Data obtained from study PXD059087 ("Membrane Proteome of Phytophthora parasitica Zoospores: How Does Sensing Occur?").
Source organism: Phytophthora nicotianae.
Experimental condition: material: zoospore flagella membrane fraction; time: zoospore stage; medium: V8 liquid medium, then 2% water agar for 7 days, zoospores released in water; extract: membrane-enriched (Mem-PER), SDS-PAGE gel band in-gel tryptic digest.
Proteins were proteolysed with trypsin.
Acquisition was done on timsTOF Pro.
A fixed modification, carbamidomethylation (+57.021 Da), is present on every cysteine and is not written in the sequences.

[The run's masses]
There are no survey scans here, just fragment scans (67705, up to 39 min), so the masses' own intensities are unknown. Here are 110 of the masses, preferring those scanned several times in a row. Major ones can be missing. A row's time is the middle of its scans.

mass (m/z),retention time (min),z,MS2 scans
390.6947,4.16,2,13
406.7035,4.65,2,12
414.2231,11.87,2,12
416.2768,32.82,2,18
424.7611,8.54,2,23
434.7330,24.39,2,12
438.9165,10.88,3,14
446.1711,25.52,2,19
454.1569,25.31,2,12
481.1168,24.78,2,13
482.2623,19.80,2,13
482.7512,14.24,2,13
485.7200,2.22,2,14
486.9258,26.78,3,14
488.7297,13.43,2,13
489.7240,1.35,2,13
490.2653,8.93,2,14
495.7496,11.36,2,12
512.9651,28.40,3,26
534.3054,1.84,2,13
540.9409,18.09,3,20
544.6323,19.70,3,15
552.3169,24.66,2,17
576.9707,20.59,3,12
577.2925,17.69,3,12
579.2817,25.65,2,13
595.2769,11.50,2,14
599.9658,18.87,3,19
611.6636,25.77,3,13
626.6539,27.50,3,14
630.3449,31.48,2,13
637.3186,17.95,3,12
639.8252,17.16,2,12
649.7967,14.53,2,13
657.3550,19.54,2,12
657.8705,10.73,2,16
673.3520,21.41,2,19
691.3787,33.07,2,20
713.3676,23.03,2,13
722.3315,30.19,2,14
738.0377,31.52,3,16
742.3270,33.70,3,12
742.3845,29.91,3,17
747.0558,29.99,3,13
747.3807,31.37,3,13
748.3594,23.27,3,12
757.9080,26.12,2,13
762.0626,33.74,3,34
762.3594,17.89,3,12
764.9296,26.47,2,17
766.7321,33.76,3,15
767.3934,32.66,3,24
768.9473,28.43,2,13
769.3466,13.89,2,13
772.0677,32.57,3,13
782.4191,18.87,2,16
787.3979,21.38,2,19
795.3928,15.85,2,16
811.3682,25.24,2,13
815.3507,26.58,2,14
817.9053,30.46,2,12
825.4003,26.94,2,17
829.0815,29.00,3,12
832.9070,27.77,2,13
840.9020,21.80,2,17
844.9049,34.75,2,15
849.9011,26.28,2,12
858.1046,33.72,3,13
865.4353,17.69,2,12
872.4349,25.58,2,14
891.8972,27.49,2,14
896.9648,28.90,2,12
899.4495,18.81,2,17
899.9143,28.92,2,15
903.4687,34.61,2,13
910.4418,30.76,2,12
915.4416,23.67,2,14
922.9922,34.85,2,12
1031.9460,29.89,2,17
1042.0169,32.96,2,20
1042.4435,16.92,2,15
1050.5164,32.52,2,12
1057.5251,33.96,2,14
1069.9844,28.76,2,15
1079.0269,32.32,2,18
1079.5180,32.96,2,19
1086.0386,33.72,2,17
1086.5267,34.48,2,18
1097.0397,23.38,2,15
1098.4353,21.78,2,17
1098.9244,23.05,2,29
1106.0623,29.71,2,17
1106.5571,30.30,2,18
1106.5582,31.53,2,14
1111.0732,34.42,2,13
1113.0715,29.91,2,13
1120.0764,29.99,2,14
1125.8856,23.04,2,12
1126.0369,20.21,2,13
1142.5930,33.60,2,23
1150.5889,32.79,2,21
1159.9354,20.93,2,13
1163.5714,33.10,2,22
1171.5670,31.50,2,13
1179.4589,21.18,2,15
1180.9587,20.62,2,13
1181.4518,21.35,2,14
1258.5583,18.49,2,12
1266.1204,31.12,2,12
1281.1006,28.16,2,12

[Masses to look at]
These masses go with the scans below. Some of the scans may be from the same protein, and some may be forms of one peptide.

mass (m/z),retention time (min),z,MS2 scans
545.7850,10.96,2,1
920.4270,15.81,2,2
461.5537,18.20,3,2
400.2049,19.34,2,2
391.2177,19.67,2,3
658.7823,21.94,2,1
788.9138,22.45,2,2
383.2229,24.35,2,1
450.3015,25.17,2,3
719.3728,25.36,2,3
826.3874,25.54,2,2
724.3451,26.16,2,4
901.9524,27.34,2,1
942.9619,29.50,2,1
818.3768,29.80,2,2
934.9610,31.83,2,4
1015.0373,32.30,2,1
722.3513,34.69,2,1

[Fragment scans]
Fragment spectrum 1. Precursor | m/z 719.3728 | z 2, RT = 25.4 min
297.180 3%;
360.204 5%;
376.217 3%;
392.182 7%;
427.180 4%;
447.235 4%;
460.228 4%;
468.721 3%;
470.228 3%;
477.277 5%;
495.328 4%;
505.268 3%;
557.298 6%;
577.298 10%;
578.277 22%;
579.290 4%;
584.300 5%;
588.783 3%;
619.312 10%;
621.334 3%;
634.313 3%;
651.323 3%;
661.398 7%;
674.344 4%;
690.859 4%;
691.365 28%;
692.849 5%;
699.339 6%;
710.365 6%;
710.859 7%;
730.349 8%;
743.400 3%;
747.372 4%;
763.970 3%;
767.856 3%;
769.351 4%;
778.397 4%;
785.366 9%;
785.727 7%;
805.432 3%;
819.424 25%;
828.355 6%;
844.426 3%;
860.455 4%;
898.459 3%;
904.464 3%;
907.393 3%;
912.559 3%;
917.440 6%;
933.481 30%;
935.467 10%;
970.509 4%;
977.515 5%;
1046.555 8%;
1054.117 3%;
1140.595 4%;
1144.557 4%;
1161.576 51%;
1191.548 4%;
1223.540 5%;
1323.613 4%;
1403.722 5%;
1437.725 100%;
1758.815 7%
Matched peaks: y3 = 376.217 | y5 = 578.277 | y6 = 691.365 | y7 = 819.424 | y8 = 933.481 | y9 = 1046.555 | y10 = 1161.576 | b3 = 392.182 | b4 = 505.268 | b5 = 619.312 | b6 = 747.372 | b7 = 860.455 | y6-NH3 = 674.344 | y10-NH3 = 1144.557 | b6-NH3 = 730.349 | p-H2O++ = 710.365 | p-NH3++ = 710.859 | p = 1437.725
Candidate: YLDINQISDQTK (confidence 0.99)
Protein: Uncharacterized protein (AM587_10014802, A0A0W8B608)

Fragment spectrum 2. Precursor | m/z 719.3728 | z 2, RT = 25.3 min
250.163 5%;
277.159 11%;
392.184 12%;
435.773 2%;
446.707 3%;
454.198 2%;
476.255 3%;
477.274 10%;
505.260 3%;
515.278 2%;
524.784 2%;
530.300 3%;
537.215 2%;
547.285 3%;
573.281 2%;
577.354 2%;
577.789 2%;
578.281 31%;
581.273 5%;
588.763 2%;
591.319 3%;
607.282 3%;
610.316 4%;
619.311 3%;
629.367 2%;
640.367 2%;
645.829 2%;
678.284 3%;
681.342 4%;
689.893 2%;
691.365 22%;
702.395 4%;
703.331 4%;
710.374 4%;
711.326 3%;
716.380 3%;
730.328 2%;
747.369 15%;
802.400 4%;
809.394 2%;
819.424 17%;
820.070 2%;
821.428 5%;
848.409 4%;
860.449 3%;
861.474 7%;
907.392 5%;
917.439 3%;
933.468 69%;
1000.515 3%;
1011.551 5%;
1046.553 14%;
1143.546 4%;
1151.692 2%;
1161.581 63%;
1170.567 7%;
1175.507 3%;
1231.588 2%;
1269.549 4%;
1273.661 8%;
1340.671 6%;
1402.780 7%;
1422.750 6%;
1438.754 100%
Same precursor as scan 1 and at about the same time. The peaks in common include scan 1's b6, b7, y5, y6, y7, y8, y9 and y10.
Matched peaks: y5 = 578.281 | y6 = 691.365 | y7 = 819.424 | y8 = 933.468 | y9 = 1046.553 | y10 = 1161.581 | b2 = 277.159 | b3 = 392.184 | b5 = 619.311 | b6 = 747.369 | b7 = 860.449 | y7-NH3 = 802.400 | a5 = 591.319
Candidate: YLDINQISDQTK (confidence 0.99)
Protein: Uncharacterized protein (AM587_10014802, A0A0W8B608)

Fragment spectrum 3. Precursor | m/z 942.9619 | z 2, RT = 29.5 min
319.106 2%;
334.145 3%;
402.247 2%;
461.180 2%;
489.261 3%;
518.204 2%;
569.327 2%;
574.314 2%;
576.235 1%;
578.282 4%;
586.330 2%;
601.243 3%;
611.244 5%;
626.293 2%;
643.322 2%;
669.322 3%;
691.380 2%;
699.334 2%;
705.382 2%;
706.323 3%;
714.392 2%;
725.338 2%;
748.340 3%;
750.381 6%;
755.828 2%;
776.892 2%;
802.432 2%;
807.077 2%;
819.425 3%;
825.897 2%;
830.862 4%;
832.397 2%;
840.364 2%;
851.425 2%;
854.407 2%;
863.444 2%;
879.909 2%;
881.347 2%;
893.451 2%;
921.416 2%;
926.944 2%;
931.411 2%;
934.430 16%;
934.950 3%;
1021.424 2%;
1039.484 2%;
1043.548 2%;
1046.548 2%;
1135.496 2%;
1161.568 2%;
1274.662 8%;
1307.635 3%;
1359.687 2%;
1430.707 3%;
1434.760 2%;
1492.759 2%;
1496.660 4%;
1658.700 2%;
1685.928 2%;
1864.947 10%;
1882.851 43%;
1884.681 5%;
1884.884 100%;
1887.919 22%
Compared with scan 1, the neutral mass is about 447.18 Da heavier. The peaks in common include that scan's y5, y7, y9 and y10. Moved by the same mass: that scan's b7 to 1307.635 (b11 here).
Matched peaks: y5 = 578.282 | y7 = 819.425 | y9 = 1046.548 | y10 = 1161.568 | y11 = 1274.662 | b3 = 334.145 | b5 = 611.244 | b11 = 1307.635 | b6-H2O = 706.323 | p-NH3++ = 934.430
Candidate: M(ox)SVNYLDINQISDQTK (confidence 0.90)
Protein: Uncharacterized protein (AM587_10014802, A0A0W8B608)

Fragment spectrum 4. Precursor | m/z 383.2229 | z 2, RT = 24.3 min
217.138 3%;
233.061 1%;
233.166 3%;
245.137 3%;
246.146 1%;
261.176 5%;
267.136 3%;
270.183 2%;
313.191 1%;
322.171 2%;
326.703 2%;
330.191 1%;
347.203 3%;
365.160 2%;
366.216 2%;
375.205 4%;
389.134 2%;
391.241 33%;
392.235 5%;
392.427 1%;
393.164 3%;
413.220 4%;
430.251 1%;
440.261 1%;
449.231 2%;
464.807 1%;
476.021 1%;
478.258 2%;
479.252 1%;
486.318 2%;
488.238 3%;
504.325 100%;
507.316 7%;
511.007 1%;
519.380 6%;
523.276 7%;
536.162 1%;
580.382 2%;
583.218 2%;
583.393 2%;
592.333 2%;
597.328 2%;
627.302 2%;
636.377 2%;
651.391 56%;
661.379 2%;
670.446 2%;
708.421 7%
Matched peaks: y3 = 391.241 | y4 = 504.325 | y5 = 651.391 | y6 = 708.421 | b4 = 375.205 | y4-H2O = 486.318 | b5-H2O = 488.238
Candidate: GGFIMIK (confidence 0.99)
Protein: Eukaryotic translation initiation factor 5A (AM587_10014741, W2IXD6)

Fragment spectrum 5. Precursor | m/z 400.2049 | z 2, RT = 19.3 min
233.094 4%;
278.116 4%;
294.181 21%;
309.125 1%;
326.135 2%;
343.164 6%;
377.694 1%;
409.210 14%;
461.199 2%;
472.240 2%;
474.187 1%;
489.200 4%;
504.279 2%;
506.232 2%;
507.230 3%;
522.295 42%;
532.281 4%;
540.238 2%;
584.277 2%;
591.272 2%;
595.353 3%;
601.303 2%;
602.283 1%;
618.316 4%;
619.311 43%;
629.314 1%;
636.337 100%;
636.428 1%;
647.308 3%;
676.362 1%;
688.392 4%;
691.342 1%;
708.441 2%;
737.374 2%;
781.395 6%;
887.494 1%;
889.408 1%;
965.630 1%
Matched peaks: y2 = 294.181 | y3 = 409.210 | y4 = 522.295 | y6 = 636.337 | b3 = 278.116 | b5 = 506.232 | y4-H2O = 504.279 | y6-H2O = 618.316 | y6-NH3 = 619.311 | internal-GGLD = 343.164
Candidate: YGGLDFK (confidence 0.90)
Protein: Uncharacterized protein (AM587_10014802, A0A0W8B608)

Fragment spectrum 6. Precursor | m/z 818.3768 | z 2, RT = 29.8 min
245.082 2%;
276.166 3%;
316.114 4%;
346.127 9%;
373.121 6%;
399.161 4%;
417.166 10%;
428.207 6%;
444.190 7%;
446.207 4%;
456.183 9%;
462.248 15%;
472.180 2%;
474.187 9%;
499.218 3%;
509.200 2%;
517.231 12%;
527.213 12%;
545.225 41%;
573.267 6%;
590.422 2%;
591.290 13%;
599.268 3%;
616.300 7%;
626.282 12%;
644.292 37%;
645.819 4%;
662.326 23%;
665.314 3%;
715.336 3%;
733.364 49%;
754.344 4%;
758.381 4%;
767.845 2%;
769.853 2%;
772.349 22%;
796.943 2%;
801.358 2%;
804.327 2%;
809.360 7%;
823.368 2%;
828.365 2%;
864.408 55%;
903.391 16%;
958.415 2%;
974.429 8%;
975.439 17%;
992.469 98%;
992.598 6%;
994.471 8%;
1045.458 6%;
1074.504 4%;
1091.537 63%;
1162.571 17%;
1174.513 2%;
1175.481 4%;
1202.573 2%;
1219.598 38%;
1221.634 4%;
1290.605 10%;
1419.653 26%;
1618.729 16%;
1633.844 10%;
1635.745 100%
Matched peaks: y2 = 276.166 | y3 = 462.248 | y4 = 591.290 | y5 = 662.326 | y6 = 733.364 | y7 = 864.408 | y8 = 992.469 | y9 = 1091.537 | y10 = 1162.571 | y11 = 1219.598 | y12 = 1290.605 | y12++ = 645.819 | y13 = 1419.653 | y14++ = 767.845 | b3 = 346.127 | b4 = 417.166 | b5 = 474.187 | b6 = 545.225 | b7 = 644.292 | b8 = 772.349 | b9 = 903.391 | b10 = 974.429 | b11 = 1045.458 | b12 = 1174.513 | y8-NH3 = 975.439 | y9-NH3 = 1074.504 | y11-NH3 = 1202.573 | b6-H2O = 527.213 | b7-H2O = 626.282 | b8-H2O = 754.344 | a6 = 517.231 | a7 = 616.300 | p-H2O++ = 809.360 | p = 1635.745 | internal-DEA = 316.114
Candidate: TDEAGAVQMAAEWTR (confidence 0.99)
Protein: E2 ubiquitin-conjugating enzyme (L914_11791, W2GI45)

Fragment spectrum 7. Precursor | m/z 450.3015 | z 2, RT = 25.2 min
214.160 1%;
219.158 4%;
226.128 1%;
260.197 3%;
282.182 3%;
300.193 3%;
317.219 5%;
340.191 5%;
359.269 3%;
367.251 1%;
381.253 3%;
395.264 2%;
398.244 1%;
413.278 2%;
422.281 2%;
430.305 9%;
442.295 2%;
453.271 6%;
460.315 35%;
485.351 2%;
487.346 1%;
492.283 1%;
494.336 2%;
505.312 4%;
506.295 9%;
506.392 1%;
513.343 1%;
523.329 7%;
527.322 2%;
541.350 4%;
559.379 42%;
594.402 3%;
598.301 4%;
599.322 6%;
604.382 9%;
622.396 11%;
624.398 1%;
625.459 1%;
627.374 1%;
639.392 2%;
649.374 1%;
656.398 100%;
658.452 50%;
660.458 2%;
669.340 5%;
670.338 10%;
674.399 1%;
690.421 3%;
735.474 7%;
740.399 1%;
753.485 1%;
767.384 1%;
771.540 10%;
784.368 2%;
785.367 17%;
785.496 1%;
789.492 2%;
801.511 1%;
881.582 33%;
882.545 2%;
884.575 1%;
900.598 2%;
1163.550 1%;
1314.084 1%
Matched peaks: y2 = 260.197 | y3 = 359.269 | y4 = 460.315 | y5 = 559.379 | y6 = 658.452 | y7 = 771.540 | b7 = 753.485 | y4-H2O = 442.295 | b4-H2O = 422.281 | b5-H2O = 523.329 | b6-H2O = 622.396 | b7-H2O = 735.474 | internal-VVT-H2O = 282.182 | internal-VVT = 300.193 | internal-LVVT = 413.278
Candidate: QLVVTVLK (confidence 0.99)
Protein: Eukaryotic translation initiation factor 5A (AM587_10014741, W2IXD6)

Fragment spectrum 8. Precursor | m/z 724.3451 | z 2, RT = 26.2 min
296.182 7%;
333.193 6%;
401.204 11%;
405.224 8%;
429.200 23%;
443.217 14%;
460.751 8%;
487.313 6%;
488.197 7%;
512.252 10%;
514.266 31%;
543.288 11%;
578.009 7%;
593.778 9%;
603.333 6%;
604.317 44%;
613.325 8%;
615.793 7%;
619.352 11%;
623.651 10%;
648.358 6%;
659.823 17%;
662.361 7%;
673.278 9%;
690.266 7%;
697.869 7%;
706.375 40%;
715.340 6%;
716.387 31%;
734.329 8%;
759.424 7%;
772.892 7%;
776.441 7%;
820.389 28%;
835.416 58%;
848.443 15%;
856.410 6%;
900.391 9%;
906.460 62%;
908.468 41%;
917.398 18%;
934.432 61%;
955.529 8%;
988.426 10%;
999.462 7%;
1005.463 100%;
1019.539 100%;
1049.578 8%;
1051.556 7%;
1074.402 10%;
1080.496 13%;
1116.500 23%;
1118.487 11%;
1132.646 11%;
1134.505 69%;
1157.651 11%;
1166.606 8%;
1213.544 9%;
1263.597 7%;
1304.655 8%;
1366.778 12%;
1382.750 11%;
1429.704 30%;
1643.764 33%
Matched peaks: y2 = 333.193 | y5 = 604.317 | y7 = 820.389 | y8 = 934.432 | y9 = 1005.463 | y10 = 1134.505 | y12++ = 659.823 | b4 = 443.217 | y8-NH3 = 917.398 | y9-NH3 = 988.426 | y10-H2O = 1116.500 | y11-NH3++ = 615.793 | p-H2O++ = 715.340
Candidate: (ac)-SAIEANSEPSSWK (confidence 0.98)
Protein: HIG1 domain-containing protein (AM587_10007051, W2IPK1)

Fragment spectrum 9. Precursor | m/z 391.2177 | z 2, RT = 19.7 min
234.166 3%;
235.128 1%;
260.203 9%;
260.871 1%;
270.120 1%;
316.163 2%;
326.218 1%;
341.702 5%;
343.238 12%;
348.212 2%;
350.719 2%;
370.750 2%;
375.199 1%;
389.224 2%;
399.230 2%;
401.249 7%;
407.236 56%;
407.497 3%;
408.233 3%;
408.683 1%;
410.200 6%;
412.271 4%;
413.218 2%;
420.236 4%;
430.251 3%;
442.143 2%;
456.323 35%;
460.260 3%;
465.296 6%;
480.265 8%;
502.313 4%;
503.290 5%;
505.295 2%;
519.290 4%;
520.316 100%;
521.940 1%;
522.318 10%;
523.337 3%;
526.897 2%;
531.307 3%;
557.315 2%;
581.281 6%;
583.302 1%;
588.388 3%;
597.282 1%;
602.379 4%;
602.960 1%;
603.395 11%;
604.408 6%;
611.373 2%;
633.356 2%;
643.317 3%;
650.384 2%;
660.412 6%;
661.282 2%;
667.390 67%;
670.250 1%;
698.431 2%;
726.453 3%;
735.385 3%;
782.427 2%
Against scan 4, the neutral mass is about 15.99 Da heavier. Shared peaks include that scan's b4. Shifted by that mass: that scan's y3 to 407.236, y4 to 520.316, y5 to 667.390.
Matched peaks: y3 = 407.236 | y4 = 520.316 | y5 = 667.390 | b4 = 375.199 | y3-H2O = 389.224 | y4-NH3 = 503.290 | y6-CH4SO = 660.412
Candidate: GGFIM(ox)IK (confidence 0.70); another sequence or form (confidence 0.30)
Protein: Eukaryotic translation initiation factor 5A (AM587_10014741, W2IXD6), if the peptide is right

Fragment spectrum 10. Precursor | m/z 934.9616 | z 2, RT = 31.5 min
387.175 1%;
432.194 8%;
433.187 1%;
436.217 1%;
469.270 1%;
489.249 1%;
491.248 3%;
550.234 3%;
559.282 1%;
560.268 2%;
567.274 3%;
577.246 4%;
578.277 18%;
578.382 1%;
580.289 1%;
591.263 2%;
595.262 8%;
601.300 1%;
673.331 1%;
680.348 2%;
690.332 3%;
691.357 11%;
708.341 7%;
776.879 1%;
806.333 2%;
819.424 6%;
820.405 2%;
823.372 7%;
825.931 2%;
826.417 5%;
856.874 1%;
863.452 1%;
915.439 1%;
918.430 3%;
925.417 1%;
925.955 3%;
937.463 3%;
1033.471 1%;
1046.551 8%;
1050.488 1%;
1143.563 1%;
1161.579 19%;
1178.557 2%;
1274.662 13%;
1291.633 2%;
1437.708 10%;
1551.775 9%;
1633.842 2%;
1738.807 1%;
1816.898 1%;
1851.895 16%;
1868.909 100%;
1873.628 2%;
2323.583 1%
Against scan 3, the neutral mass is about 16.00 Da lighter. The peaks in common include that scan's y5, y7, y9, y10 and y11. Shifted by that mass: scan 3's b11 to 1291.633.
Matched peaks: y4 = 491.248 | y5 = 578.277 | y6 = 691.357 | y7 = 819.424 | y9 = 1046.551 | y10 = 1161.579 | y11 = 1274.662 | y12 = 1437.708 | y13 = 1551.775 | y14++ = 825.931 | b4 = 432.194 | b5 = 595.262 | b6 = 708.341 | b7 = 823.372 | b9 = 1050.488 | b10 = 1178.557 | b11 = 1291.633 | y5-H2O = 560.268 | y10-H2O = 1143.563 | b5-H2O = 577.246 | b6-H2O = 690.332 | b7-NH3 = 806.333 | b8-H2O = 918.430 | b9-NH3 = 1033.471 | a6 = 680.348 | p-H2O++ = 925.955 | p = 1868.909
Candidate: MSVNYLDINQISDQTK (confidence 0.99)
Protein: Uncharacterized protein (AM587_10014802, A0A0W8B608)

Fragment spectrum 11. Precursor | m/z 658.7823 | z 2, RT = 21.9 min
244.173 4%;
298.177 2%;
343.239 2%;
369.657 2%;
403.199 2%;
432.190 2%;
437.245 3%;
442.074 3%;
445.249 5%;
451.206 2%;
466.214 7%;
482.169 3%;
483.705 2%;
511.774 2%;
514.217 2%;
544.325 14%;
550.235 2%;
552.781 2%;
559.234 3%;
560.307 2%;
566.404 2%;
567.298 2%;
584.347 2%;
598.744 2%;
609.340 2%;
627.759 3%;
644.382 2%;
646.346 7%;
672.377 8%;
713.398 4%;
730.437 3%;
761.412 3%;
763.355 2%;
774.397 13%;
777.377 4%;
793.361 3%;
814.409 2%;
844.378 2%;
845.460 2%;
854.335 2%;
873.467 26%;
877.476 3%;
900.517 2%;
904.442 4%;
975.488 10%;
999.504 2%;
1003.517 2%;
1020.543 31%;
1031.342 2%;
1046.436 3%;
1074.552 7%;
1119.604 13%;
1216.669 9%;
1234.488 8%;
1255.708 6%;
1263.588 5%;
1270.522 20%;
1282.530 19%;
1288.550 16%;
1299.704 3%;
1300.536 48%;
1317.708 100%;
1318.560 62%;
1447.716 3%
Matched peaks: none made
Candidate: unassigned

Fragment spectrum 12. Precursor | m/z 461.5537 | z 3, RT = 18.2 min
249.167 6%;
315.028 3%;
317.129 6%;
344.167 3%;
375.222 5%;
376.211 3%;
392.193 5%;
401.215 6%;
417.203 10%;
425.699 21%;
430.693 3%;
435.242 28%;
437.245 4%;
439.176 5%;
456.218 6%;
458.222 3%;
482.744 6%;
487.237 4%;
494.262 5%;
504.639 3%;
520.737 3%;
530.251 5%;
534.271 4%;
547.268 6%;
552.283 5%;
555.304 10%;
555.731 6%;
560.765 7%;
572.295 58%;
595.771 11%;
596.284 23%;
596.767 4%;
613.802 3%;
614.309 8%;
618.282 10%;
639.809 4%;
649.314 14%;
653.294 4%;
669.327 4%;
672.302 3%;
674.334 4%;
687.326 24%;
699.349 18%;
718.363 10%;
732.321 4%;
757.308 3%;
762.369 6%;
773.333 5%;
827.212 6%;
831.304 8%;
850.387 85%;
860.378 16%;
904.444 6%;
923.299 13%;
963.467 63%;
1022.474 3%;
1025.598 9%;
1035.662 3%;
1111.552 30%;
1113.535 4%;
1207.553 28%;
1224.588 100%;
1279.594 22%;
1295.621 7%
Matched peaks: y3 = 435.242 | y4 = 572.295 | y5 = 687.326 | y5++ = 344.167 | y6 = 850.387 | y6++ = 425.699 | y7 = 963.467 | y9 = 1224.588 | y10 = 1295.621 | y5-H2O = 669.327 | y8-NH3++ = 547.268 | y9-NH3 = 1207.553 | y10-NH3++ = 639.809 | b10-H2O++ = 595.771
Candidate: SANFLYDHPYR (confidence 0.99)
Protein: HIG1 domain-containing protein (AM587_10007051, W2IPK1)

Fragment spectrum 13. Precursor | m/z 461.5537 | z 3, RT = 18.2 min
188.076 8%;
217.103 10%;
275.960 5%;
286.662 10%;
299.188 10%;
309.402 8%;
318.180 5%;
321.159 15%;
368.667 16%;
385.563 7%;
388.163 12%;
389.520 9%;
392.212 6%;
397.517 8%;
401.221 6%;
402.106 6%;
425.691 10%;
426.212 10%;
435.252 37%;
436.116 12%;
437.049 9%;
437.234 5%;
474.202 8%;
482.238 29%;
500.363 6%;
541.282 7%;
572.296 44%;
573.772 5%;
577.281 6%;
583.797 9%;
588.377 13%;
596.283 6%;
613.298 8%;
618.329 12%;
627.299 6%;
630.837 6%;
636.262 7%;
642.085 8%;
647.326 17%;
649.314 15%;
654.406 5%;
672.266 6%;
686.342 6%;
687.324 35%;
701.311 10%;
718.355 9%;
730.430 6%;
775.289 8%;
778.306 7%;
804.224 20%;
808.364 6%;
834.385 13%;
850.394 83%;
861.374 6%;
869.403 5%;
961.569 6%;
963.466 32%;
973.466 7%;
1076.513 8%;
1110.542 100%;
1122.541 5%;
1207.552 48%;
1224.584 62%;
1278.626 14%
The same precursor as scan 12 and at about the same time. Shared peaks include that scan's y4, y5, y6, y6++, y7 and y9.
Matched peaks: y4 = 572.296 | y5 = 687.324 | y6 = 850.394 | y6++ = 425.691 | y7 = 963.466 | y7++ = 482.238 | y8 = 1110.542 | y9 = 1224.584 | y2-NH3 = 321.159 | y9-NH3 = 1207.552
Candidate: SANFLYDHPYR (confidence 0.99)
Protein: HIG1 domain-containing protein (AM587_10007051, W2IPK1)

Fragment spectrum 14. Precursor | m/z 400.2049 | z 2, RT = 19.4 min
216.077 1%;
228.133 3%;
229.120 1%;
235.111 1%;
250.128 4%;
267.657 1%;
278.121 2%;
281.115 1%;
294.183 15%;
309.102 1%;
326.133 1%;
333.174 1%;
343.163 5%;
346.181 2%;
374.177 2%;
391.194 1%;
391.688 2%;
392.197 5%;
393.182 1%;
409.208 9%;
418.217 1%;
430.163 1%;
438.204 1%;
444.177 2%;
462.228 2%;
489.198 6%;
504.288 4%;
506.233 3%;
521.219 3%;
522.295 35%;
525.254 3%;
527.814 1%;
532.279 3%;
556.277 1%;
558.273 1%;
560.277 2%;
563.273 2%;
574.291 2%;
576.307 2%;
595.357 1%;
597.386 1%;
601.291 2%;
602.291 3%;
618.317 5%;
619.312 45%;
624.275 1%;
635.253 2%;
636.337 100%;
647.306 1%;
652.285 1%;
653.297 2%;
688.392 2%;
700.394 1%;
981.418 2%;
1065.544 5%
Same precursor as scan 5 and at about the same time. The peaks in common include that scan's b5, y2, y3, y4 and y6.
Matched peaks: y2 = 294.183 | y3 = 409.208 | y4 = 522.295 | y6 = 636.337 | b4 = 391.194 | b5 = 506.233 | b6 = 653.297 | y4-H2O = 504.288 | y6-NH3 = 619.312 | p-NH3++ = 391.688 | internal-LD = 229.120 | internal-GGLD = 343.163
Candidate: YGGLDFK (confidence 0.95)
Protein: Uncharacterized protein (AM587_10014802, A0A0W8B608)

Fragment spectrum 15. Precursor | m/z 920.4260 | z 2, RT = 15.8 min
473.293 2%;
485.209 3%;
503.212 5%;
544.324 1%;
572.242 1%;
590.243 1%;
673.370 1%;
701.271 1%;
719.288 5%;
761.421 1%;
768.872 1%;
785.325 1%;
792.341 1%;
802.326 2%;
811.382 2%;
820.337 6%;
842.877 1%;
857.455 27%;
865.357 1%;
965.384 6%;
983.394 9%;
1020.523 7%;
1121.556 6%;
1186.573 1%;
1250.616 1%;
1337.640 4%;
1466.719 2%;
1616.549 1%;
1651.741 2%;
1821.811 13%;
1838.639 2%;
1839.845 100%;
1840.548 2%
Matched peaks: y4 = 473.293 | y5 = 544.324 | y6 = 673.370 | y8 = 857.455 | y9 = 1020.523 | y10 = 1121.556 | y11 = 1250.616 | y12 = 1337.640 | y15++ = 768.872 | y16 = 1651.741 | b6 = 503.212 | b7 = 590.243 | b8 = 719.288 | b9 = 820.337 | b10 = 983.394 | b6-H2O = 485.209 | b7-H2O = 572.242 | b8-H2O = 701.271 | b9-H2O = 802.326 | b10-H2O = 965.384 | a9 = 792.341 | p = 1839.845
Candidate: STDAGASETYPSEAGQIR (confidence 0.99)
Protein: Eukaryotic translation initiation factor 5A (AM587_10014741, W2IXD6)

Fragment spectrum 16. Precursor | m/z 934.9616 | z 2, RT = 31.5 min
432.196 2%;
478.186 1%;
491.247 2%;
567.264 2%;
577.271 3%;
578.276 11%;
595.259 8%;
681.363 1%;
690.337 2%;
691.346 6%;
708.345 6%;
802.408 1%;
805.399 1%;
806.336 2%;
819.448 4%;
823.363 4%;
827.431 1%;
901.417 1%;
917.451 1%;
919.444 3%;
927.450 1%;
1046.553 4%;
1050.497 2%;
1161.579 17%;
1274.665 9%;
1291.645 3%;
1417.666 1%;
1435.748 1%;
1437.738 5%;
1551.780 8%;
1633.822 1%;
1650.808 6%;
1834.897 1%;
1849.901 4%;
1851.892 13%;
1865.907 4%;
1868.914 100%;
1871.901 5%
Same precursor as scan 10 and at about the same time. Shared peaks include that scan's b11, y4, y5, y9, y10, y11, y12 and y13.
Matched peaks: y4 = 491.247 | y5 = 578.276 | y9 = 1046.553 | y10 = 1161.579 | y11 = 1274.665 | y12 = 1437.738 | y13 = 1551.780 | y14 = 1650.808 | b4 = 432.196 | b5 = 595.259 | b6 = 708.345 | b7 = 823.363 | b9 = 1050.497 | b11 = 1291.645 | y7-NH3 = 802.408 | y14-NH3 = 1633.822 | b6-H2O = 690.337 | b7-NH3 = 806.336 | b8-NH3 = 919.444 | a5 = 567.264 | p = 1868.914
Candidate: MSVNYLDINQISDQTK (confidence 0.99)
Protein: Uncharacterized protein (AM587_10014802, A0A0W8B608)

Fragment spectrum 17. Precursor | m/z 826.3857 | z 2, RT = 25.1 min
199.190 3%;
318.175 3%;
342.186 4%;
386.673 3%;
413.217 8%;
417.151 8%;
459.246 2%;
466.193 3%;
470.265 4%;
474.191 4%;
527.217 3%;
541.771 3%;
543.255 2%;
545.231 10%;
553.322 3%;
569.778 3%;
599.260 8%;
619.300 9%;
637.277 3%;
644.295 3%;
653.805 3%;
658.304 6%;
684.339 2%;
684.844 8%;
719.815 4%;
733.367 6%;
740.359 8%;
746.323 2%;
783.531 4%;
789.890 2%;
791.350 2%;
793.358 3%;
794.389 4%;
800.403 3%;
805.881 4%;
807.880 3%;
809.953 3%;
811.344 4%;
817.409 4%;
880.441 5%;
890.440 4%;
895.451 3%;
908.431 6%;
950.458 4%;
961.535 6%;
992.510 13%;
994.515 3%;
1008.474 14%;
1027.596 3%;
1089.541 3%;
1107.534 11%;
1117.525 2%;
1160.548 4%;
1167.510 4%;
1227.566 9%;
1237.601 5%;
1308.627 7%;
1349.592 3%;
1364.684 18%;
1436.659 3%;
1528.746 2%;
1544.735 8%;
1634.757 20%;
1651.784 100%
Against scan 6, the neutral mass is about 16.02 Da heavier. Shared peaks include scan 6's b5, b6, b7 and y6. Moved by the same mass: that scan's y8 to 1008.474, y9 to 1107.534.
Matched peaks: y6 = 733.367 | y8 = 1008.474 | y9 = 1107.534 | y12++ = 653.805 | b5 = 474.191 | b6 = 545.231 | b7 = 644.295 | y9-H2O = 1089.541 | y10-H2O = 1160.548 | b6-H2O = 527.217
Candidate: TDEAGAVQM(ox)AAEWTR (confidence 0.90)
Protein: E2 ubiquitin-conjugating enzyme (L914_11791, W2GI45)

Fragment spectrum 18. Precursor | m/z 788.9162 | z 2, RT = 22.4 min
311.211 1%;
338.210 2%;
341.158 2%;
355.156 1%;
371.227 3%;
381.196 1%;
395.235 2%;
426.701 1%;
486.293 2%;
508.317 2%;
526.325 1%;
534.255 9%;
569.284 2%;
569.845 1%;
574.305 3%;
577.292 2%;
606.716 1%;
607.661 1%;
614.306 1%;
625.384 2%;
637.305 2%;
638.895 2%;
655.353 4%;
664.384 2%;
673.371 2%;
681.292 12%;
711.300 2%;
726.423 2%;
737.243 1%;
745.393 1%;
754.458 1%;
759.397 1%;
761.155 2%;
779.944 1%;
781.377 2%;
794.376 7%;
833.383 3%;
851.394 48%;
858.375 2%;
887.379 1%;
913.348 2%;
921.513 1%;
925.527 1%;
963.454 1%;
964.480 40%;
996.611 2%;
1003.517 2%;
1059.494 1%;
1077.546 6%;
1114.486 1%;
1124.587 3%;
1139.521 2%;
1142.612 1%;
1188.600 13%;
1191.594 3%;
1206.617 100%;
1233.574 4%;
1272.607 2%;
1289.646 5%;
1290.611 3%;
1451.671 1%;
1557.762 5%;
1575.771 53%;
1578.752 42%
Matched peaks: none made
Candidate: no confident match

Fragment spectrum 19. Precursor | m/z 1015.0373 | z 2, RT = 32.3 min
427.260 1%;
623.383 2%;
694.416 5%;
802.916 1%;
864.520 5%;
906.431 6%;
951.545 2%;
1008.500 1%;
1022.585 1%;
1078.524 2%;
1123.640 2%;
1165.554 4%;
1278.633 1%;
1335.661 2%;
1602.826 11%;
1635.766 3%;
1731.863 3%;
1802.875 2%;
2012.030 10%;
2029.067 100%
Matched peaks: y7 = 906.431 | y9 = 1078.524 | y10 = 1165.554 | y11 = 1278.633 | y12 = 1335.661 | y15 = 1602.826 | y16 = 1731.863 | y17 = 1802.875 | b4 = 427.260 | b6 = 623.383 | b7 = 694.416 | b9 = 864.520 | b10 = 951.545 | b11 = 1022.585 | b12 = 1123.640 | p = 2029.067
Candidate: LLAEPVAGISATPYEDNLR (confidence 0.99)
Protein: E2 ubiquitin-conjugating enzyme (L914_11791, W2GI45)

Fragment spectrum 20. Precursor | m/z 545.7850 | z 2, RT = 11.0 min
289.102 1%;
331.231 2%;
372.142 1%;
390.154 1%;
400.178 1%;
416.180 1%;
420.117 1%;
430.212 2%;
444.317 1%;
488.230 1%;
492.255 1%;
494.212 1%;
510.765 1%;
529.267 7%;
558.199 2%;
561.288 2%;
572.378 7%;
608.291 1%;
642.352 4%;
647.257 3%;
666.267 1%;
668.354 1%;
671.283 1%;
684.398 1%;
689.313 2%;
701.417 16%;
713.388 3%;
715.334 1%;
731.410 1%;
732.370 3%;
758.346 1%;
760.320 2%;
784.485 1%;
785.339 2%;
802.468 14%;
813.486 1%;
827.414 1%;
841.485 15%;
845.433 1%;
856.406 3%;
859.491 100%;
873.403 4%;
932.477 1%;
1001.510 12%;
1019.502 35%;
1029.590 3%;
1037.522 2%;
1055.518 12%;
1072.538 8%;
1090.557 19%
Matched peaks: y3 = 331.231 | y4 = 444.317 | y5 = 572.378 | y6 = 701.417 | y7 = 802.468 | y8 = 859.491 | y9 = 1019.502 | b3 = 289.102 | b6 = 647.257 | b7 = 760.320 | b8 = 873.403 | y6-NH3 = 684.398 | y8-H2O = 841.485 | y9-H2O = 1001.510 | p = 1090.557 | internal-GTEQ = 416.180
Candidate: ACGTEQIIAK (confidence 0.99)
Protein: Eukaryotic translation initiation factor 5A (AM587_10014741, W2IXD6)

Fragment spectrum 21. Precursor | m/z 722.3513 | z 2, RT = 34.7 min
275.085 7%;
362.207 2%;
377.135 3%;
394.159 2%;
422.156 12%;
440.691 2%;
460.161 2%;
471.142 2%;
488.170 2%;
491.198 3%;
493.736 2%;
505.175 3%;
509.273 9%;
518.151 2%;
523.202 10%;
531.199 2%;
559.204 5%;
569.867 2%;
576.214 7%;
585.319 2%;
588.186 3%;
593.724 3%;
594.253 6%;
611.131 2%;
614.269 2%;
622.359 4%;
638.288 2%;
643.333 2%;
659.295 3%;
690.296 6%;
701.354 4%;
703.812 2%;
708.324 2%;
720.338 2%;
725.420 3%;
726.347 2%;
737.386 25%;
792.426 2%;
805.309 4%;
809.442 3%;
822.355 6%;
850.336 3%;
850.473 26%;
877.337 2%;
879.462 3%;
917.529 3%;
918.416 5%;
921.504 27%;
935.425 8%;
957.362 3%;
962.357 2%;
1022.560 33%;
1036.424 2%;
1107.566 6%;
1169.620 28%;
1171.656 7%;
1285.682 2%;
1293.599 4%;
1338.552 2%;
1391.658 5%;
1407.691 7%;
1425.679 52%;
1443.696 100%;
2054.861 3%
Matched peaks: y3 = 362.207 | y4 = 509.273 | y5 = 622.359 | y6 = 737.386 | y7 = 850.473 | y8 = 921.504 | y9 = 1022.560 | y10 = 1169.620 | y10++ = 585.319 | b2 = 275.085 | b3 = 422.156 | b4 = 523.202 | b7 = 822.355 | b8 = 935.425 | b5-H2O = 576.214 | b6-NH3 = 690.296 | b7-NH3 = 805.309 | b8-NH3 = 918.416 | a3 = 394.159 | p = 1443.696
Candidate: CNFTALDIFTNK (confidence 0.99)
Protein: Eukaryotic translation initiation factor 5A (AM587_10014741, W2IXD6)

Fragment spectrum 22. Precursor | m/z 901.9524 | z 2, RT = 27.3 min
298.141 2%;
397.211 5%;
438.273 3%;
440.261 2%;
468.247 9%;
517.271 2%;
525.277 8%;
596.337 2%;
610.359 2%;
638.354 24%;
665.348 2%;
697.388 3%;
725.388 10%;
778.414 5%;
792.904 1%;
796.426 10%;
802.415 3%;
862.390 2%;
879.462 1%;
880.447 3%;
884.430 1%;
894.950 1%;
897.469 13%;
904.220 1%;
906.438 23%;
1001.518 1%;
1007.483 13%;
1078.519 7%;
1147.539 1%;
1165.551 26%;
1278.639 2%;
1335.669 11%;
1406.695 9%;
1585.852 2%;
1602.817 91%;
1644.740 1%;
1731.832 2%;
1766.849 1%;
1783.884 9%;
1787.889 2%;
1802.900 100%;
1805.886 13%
Against scan 19, the neutral mass is about 226.17 Da lighter. The peaks in common include scan 19's y7, y9, y10, y11, y12 and y15. Shifted by that mass: scan 19's b6 to 397.211 (b4 here), b7 to 468.247 (b5 here), b9 to 638.354 (b7 here), b10 to 725.388 (b8 here), b11 to 796.426 (b9 here).
Matched peaks: y4 = 517.271 | y7 = 906.438 | y8 = 1007.483 | y9 = 1078.519 | y10 = 1165.551 | y11 = 1278.639 | y12 = 1335.669 | y13 = 1406.695 | y15 = 1602.817 | b3 = 298.141 | b4 = 397.211 | b5 = 468.247 | b7 = 638.354 | b8 = 725.388 | b9 = 796.426 | b10 = 897.469 | y10-H2O = 1147.539 | y15-H2O++ = 792.904 | b9-H2O = 778.414 | b10-H2O = 879.462 | a7 = 610.359 | a8 = 697.388 | p = 1802.900 | internal-PVAGI = 438.273
Candidate: AEPVAGISATPYEDNLR (confidence 0.99)
Protein: E2 ubiquitin-conjugating enzyme (L914_11791, W2GI45)

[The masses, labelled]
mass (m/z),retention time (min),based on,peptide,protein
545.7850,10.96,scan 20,ACGTEQIIAK,Eukaryotic translation initiation factor 5A (W2IXD6)
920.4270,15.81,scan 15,STDAGASETYPSEAGQIR,Eukaryotic translation initiation factor 5A (W2IXD6)
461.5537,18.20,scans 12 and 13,SANFLYDHPYR,HIG1 domain-containing protein (W2IPK1)
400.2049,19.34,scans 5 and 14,YGGLDFK,Uncharacterized protein (A0A0W8B608)
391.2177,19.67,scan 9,GGFIM(ox)IK (uncertain),"Eukaryotic translation initiation factor 5A (W2IXD6), if the peptide is right"
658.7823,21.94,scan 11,unassigned,-
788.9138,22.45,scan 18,unassigned,-
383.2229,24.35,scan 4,GGFIMIK,Eukaryotic translation initiation factor 5A (W2IXD6)
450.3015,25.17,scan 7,QLVVTVLK,Eukaryotic translation initiation factor 5A (W2IXD6)
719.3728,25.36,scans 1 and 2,YLDINQISDQTK,Uncharacterized protein (A0A0W8B608)
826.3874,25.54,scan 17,TDEAGAVQM(ox)AAEWTR,E2 ubiquitin-conjugating enzyme (W2GI45)
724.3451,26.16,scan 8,(ac)-SAIEANSEPSSWK,HIG1 domain-containing protein (W2IPK1)
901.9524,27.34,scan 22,AEPVAGISATPYEDNLR,E2 ubiquitin-conjugating enzyme (W2GI45)
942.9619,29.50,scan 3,M(ox)SVNYLDINQISDQTK,Uncharacterized protein (A0A0W8B608)
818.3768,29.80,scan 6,TDEAGAVQMAAEWTR,E2 ubiquitin-conjugating enzyme (W2GI45)
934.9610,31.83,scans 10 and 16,MSVNYLDINQISDQTK,Uncharacterized protein (A0A0W8B608)
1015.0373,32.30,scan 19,LLAEPVAGISATPYEDNLR,E2 ubiquitin-conjugating enzyme (W2GI45)
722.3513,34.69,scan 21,CNFTALDIFTNK,Eukaryotic translation initiation factor 5A (W2IXD6)

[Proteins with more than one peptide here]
- Scans 1, 2, 3, 5, 10, 14 and 16: 3 peptides of Uncharacterized protein (AM587_10014802, A0A0W8B608). These scans cover residues 177-192 and 288-294 of its 454 residues.
- Scans 4, 7, 15, 20 and 21: 5 peptides of Eukaryotic translation initiation factor 5A (AM587_10014741, W2IXD6). These scans cover residues 12-29, 31-37, 59-70 and 138-155 of its 161 residues. Scan 9 may belong here too.
- Scans 6, 17, 19 and 22: 3 peptides of E2 ubiquitin-conjugating enzyme (L914_11791, W2GI45). These scans cover residues 16-34 and 132-146 of its 149 residues.
- Scans 8, 12 and 13: 2 peptides of HIG1 domain-containing protein (AM587_10007051, W2IPK1). These scans cover residues 2-14 and 121-131 of its 198 residues.